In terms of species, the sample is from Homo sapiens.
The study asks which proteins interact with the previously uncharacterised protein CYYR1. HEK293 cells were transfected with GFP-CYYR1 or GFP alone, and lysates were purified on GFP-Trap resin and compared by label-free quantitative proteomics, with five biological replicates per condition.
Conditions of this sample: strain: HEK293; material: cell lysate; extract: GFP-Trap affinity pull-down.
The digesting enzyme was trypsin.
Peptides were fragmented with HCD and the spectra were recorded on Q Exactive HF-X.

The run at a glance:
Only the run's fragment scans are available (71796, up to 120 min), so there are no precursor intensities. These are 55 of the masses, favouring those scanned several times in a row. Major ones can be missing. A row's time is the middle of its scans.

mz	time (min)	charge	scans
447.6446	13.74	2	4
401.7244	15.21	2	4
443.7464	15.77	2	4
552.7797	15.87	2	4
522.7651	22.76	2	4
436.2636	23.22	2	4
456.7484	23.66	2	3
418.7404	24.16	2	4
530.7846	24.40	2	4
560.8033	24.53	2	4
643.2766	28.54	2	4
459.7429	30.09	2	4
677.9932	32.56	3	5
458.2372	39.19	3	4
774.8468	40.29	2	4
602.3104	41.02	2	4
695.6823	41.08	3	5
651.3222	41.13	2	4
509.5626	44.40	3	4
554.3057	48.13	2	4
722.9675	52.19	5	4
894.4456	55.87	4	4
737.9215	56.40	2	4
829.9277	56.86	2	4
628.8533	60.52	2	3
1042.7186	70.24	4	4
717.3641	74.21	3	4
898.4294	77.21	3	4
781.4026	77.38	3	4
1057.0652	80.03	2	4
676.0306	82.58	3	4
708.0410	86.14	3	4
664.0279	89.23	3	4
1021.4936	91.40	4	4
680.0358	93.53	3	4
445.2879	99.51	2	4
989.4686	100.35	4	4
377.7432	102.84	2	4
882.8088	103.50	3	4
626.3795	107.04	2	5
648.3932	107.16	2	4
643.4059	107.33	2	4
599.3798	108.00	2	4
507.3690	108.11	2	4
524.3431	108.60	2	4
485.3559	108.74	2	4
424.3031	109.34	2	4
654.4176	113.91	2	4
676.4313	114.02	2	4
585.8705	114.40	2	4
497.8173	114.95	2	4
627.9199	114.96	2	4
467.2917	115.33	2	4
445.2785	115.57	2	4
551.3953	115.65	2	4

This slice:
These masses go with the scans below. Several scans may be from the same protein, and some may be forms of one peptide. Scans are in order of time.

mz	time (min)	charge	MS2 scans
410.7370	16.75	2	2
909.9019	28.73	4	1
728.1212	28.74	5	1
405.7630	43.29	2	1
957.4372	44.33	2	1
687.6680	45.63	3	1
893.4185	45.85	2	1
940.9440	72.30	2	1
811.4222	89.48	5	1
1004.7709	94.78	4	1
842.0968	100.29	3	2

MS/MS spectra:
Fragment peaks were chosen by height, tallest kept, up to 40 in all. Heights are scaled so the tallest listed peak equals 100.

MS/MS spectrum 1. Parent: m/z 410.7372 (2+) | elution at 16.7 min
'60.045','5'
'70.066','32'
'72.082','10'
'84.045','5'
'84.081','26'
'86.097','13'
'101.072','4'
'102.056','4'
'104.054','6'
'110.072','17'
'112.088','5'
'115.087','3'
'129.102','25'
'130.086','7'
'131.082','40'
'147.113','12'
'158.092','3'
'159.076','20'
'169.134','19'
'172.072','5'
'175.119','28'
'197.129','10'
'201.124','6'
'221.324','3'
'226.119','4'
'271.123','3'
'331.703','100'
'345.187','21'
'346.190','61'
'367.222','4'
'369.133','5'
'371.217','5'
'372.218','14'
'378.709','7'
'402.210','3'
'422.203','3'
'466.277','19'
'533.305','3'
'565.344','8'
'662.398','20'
Best hit: SAPVYKR, probability 0.99
Fragment ions: {"a1": 60.045, "P immonium": 70.066, "V immonium": 72.082, "K-NH3 immonium": 84.081, "R-NH3 immonium": 112.088, "a2": 131.082, "y1-NH3": 158.092, "b2": 159.076, "internal PV-CO": 169.134, "y1": 175.119, "internal PV": 197.129, "y5^2": 331.703, "y6^2": 367.222, "y3": 466.277, "y4": 565.344, "y5": 662.398}

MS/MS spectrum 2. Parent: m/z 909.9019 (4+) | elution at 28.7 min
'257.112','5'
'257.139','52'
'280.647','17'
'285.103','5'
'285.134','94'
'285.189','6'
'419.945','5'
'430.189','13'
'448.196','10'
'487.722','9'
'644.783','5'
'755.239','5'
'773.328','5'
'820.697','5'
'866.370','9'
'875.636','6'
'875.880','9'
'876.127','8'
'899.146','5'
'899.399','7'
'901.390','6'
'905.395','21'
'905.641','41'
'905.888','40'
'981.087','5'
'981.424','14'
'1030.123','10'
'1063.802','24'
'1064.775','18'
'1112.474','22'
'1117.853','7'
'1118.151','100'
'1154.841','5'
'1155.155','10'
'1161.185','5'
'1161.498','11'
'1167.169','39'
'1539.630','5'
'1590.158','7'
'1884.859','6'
Best hit: HFYTFTNEHHRETYVEQEQGENANDRNDR, probability 0.90
Fragment ions: {"a2": 257.139, "y4^2": 280.647, "b2": 285.134, "y11^3": 430.189, "b3": 448.196, "y8^2": 487.722, "y11^2": 644.783, "y13^2": 773.328, "y20^3": 820.697, "y21^3": 866.370, "y28^4": 875.636, "y28^4+i": 875.880, "y28^4+2i": 876.127, "p-H2O^4": 905.395, "p-NH3^4": 905.641, "p-NH3^4+i": 905.888, "y24^3": 981.087, "y24^3+i": 981.424, "y25^3": 1030.123, "y26^3": 1063.802, "y27^3": 1118.151, "b28^3": 1154.841, "y28^3": 1167.169}

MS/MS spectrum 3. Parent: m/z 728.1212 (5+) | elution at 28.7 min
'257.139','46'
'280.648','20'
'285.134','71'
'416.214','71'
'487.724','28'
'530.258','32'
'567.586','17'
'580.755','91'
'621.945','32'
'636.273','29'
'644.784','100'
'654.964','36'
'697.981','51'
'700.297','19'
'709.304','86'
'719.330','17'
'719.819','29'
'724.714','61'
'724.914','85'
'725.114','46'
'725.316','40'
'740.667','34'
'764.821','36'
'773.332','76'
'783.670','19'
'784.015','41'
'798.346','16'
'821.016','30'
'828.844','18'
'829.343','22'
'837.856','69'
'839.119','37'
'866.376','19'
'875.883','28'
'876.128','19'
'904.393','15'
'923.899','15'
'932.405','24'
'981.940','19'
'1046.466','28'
Same neutral mass as scan 2, in a different charge state and at about the same time. The peaks in common include scan 2's b2, y4^2, y8^2, y11^2, y13^2 and y21^3.
Best hit: HFYTFTNEHHRETYVEQEQGENANDRNDR, probability 0.90
Fragment ions: {"a2": 257.139, "y4^2": 280.648, "b2": 285.134, "y8^2": 487.724, "b13^3": 567.586, "y10^2": 580.755, "b14^3": 621.945, "y11-NH3^2": 636.273, "y11^2": 644.784, "b15^3": 654.964, "b16^3": 697.981, "y12-H2O^2": 700.297, "y12^2": 709.304, "p-NH3^5": 724.714, "p-NH3^5+i": 724.914, "p-NH3^5+2i": 725.114, "p-NH3^5+3i": 725.316, "b17^3": 740.667, "y13-NH3^2": 764.821, "y13^2": 773.332, "b18^3": 783.670, "y14-H2O^2": 828.844, "y14-NH3^2": 829.343, "y14^2": 837.856, "y21^3": 866.376, "b14-NH3^2": 923.899, "b14^2": 932.405, "b15^2": 981.940, "b16^2": 1046.466}

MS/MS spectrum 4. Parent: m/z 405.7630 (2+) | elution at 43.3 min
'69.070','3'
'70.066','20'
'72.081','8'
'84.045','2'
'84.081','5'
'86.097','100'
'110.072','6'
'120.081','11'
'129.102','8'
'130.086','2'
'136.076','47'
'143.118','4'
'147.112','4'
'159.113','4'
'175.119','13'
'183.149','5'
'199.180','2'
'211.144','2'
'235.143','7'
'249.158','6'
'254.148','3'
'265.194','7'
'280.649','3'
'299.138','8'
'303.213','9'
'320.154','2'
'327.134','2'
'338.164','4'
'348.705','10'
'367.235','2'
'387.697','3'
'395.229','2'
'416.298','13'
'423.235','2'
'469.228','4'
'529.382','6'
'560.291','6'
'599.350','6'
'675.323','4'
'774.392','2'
Best hit: (-17.03)-QGILLKR, probability 0.95
Fragment ions: {"a1": 84.045, "K-NH3 immonium": 84.081, "L/I immonium": 86.097, "y1": 175.119, "a3": 254.148, "y4^2": 265.194, "y2": 303.213, "a4": 367.235, "b4": 395.229, "y3": 416.298, "y4": 529.382}
Probable second peptide in the scan: IYYVDHFTR [z=3] - y3 423.235, y4 560.291, y5 675.323, y6 774.392

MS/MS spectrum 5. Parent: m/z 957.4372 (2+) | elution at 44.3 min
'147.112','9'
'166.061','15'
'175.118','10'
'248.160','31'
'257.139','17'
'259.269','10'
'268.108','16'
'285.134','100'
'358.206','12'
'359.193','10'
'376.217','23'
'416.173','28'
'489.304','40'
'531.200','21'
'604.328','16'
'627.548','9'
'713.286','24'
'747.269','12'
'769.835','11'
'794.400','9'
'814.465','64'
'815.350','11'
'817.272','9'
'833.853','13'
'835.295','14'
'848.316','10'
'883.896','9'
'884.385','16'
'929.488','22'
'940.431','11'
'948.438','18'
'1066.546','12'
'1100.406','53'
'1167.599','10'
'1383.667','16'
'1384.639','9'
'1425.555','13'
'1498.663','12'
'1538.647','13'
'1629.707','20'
Best hit: FHMDSETHDPIDLQTK, probability 0.99
Fragment ions: {"y1": 147.112, "y2": 248.160, "a2": 257.139, "b2": 285.134, "y3-H2O": 358.206, "y3-NH3": 359.193, "y3": 376.217, "b3": 416.173, "y4": 489.304, "b4": 531.200, "y5": 604.328, "b12^2": 713.286, "b6": 747.269, "b13^2": 769.835, "y7": 814.465, "b14^2": 833.853, "b7": 848.316, "y15^2": 883.896, "b15^2": 884.385, "y8": 929.488, "p-H2O^2": 948.438, "y9": 1066.546, "b9": 1100.406, "y10": 1167.599, "y12": 1383.667, "b12": 1425.555, "b13": 1538.647}

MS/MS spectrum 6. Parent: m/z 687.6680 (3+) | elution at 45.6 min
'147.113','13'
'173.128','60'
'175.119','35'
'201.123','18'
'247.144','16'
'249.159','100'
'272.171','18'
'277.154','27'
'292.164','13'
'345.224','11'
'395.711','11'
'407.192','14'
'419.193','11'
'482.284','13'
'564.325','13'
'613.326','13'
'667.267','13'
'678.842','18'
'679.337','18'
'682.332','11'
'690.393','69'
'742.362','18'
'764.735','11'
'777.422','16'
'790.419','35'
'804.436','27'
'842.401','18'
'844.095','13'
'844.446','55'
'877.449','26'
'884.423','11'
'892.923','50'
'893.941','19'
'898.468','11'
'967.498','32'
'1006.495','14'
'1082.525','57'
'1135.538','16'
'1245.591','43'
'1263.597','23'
Best hit: YLTGTYVQEESPEGGRFK, probability 0.99
Fragment ions: {"y1": 147.113, "a2": 249.159, "b2": 277.154, "y7^2": 395.711, "y5": 564.325, "y7": 790.419, "y15^2": 842.401, "y8": 877.449, "y16^2": 892.923, "y9": 1006.495, "y10": 1135.538, "y11-H2O": 1245.591, "y11": 1263.597}
Probable second peptide in the scan: TVQQHQMVNQALKEEIKEMHGLR [z=4] - y1 175.119, b2 201.123, y3 345.224, y4 482.284, y5 613.326, y6 742.362

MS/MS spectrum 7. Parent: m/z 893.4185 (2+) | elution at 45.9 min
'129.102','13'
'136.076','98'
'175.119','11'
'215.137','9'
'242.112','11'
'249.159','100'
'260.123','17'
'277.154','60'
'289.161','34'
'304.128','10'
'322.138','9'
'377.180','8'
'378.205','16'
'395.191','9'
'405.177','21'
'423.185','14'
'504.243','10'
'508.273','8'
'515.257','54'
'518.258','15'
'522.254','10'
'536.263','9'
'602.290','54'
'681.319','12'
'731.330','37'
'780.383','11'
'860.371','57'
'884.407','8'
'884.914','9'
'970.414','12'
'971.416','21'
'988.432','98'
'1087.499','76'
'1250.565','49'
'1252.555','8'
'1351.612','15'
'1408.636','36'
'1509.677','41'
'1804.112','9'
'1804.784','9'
Compared with scan 6, the neutral mass is about 275.16 Da lighter. Recurring here: scan 6's b2. Moved by the same mass: scan 6's y5 to 289.161 (y3 here), y7 to 515.257 (y5 here), y8 to 602.290 (y6 here), y9 to 731.330 (y7 here), y10 to 860.371 (y8 here).
Best hit: YLTGTYVQEESPEGGR, probability 0.99
Fragment ions: {"Y immonium": 136.076, "y1": 175.119, "internal LT": 215.137, "internal TGT-H2O": 242.112, "a2": 249.159, "internal TGT": 260.123, "b2": 277.154, "y3": 289.161, "internal GTY-H2O": 304.128, "internal GTY": 322.138, "b3": 378.205, "internal TGTY": 423.185, "y5": 515.257, "b5-H2O": 518.258, "y6": 602.290, "b6-H2O": 681.319, "y7": 731.330, "y8": 860.371, "p-H2O^2": 884.407, "p-H2O^2+i": 884.914, "y9-H2O": 970.414, "y9": 988.432, "y10": 1087.499, "y11": 1250.565, "y12": 1351.612, "y13": 1408.636, "y14": 1509.677}

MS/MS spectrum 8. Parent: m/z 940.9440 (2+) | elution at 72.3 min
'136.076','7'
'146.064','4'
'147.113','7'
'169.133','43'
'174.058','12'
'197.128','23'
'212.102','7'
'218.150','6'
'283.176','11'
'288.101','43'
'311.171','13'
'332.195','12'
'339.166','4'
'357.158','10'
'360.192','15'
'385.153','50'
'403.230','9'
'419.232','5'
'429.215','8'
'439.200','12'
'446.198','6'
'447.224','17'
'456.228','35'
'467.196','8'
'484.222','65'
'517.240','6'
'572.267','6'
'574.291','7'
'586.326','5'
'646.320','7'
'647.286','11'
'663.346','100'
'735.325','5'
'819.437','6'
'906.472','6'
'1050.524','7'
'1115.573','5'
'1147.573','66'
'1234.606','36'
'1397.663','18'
Best hit: (+42.01)-MNPVYSPGSSGVPYANAK, probability 0.99
Fragment ions: {"Y immonium": 136.076, "a1": 146.064, "y1": 147.113, "internal PV-CO": 169.133, "b1": 174.058, "internal PV": 197.128, "internal NP": 212.102, "y2": 218.150, "b2": 288.101, "internal NPV": 311.171, "y3": 332.195, "a3": 357.158, "internal PVY": 360.192, "b3": 385.153, "y4": 403.230, "internal PVYS": 447.224, "a4": 456.228, "b4-NH3": 467.196, "b4": 484.222, "internal PYANA": 517.240, "y12^2": 574.291, "y6-NH3": 646.320, "b5": 647.286, "y6": 663.346, "y8": 819.437, "y9": 906.472, "y11": 1050.524, "y12": 1147.573, "y13": 1234.606, "y14": 1397.663}

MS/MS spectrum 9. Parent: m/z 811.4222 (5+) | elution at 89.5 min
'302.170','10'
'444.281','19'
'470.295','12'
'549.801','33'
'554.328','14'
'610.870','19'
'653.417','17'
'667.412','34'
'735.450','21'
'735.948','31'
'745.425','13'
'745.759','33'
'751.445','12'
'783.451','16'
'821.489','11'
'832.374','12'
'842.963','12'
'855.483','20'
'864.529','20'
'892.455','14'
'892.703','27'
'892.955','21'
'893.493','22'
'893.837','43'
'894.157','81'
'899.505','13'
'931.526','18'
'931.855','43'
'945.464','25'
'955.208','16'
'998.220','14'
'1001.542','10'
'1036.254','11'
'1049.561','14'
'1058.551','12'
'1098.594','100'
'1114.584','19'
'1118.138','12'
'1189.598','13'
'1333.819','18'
Best hit: SLTANPELIDRLACLSEEGNEIESGKIIFSEHLPLSK, probability 0.60
Fragment ions: {"b3": 302.170, "y4": 444.281, "y15^2": 842.963, "y16^2": 899.505, "y19^2": 1049.561}
Probable second peptide in the scan: VRVPEGLLKDLLPGPVTLVMER [z=3] - b7 751.445, b8 864.529, y9 1001.542, y10 1098.594, b12 1333.819

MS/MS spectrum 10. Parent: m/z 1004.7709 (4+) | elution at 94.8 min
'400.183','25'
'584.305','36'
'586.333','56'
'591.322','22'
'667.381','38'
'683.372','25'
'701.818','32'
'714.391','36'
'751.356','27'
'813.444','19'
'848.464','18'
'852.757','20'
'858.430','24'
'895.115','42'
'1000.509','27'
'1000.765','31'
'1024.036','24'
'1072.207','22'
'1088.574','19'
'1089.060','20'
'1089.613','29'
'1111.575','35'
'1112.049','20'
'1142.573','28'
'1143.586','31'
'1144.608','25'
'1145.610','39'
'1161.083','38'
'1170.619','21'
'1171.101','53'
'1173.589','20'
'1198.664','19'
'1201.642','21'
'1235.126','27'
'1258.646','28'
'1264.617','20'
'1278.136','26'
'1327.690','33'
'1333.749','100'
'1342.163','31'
Best hit: NLGDVGEKETETEVLLLEHDVPHQPFSQAVLSFLPK, probability 0.90
Fragment ions: {"b4": 400.183, "y12^2": 667.381, "b13^2": 701.818, "b14^2": 751.356, "y15^2": 848.464, "b24^3": 895.115, "p-NH3^4": 1000.509, "p-NH3^4+i": 1000.765, "y18^2": 1024.036, "y19^2": 1088.574, "y10": 1089.613, "b31^3": 1142.573, "b21^2": 1161.083, "y21^2": 1201.642, "b23^2": 1278.136, "y12": 1333.749, "b24^2": 1342.163}

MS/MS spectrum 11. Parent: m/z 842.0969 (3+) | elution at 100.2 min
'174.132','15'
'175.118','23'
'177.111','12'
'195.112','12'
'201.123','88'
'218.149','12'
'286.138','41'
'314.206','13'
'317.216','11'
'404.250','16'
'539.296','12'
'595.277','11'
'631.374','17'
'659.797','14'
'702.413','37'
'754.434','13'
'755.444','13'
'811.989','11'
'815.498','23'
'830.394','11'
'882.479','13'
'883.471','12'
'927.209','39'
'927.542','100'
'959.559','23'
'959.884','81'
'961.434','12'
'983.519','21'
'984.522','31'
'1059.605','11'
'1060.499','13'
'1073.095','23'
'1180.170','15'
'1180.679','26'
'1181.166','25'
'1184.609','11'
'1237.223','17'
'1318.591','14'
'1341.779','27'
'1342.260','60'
Best hit: ELRETNSMVEEFMLLANISVAK, probability 0.99
Fragment ions: {"y2-NH3": 201.123, "y2": 218.149, "y3": 317.216, "y4": 404.250, "b10^2": 595.277, "y6": 631.374, "b11^2": 659.797, "y7": 702.413, "y8": 815.498, "b7": 830.394, "b8": 961.434, "y10": 1059.605, "b9": 1060.499, "b11": 1318.591}

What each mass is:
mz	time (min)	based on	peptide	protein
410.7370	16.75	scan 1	SAPVYKR	DIS3
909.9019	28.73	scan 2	HFYTFTNEHHRETYVEQEQGENANDRNDR	DIS3
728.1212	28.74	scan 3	HFYTFTNEHHRETYVEQEQGENANDRNDR	DIS3
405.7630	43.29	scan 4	(-17.03)-QGILLKR	AGAP3 (or a close relative)
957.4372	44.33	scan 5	FHMDSETHDPIDLQTK	DIS3
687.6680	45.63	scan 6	YLTGTYVQEESPEGGRFK	AGAP3 (or a close relative)
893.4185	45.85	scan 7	YLTGTYVQEESPEGGR	AGAP3 (or a close relative)
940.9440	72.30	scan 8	(+42.01)-MNPVYSPGSSGVPYANAK	FAM168B
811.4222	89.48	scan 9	SLTANPELIDRLACLSEEGNEIESGKIIFSEHLPLSK (uncertain)	DIS3, if the peptide is right
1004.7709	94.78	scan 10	NLGDVGEKETETEVLLLEHDVPHQPFSQAVLSFLPK	DIS3
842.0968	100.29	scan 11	ELRETNSMVEEFMLLANISVAK	DIS3

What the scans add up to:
- Scans 1, 2, 3, 5, 10 and 11: 5 peptides of Exosome complex exonuclease RRP44 (DIS3, Q9Y2L1). These scans cover residues 102-108, 119-147, 419-454 and 639-676 of its 958 residues. Scan 9 may belong here too.
- Scans 4, 6 and 7: 3 peptides of Arf-GAP with GTPase, ANK repeat and PH domain-containing protein 3 (AGAP3, Q96P47). These scans cover residues 111-128 and 371-377 of its 875 residues. Each could also come from a close relative.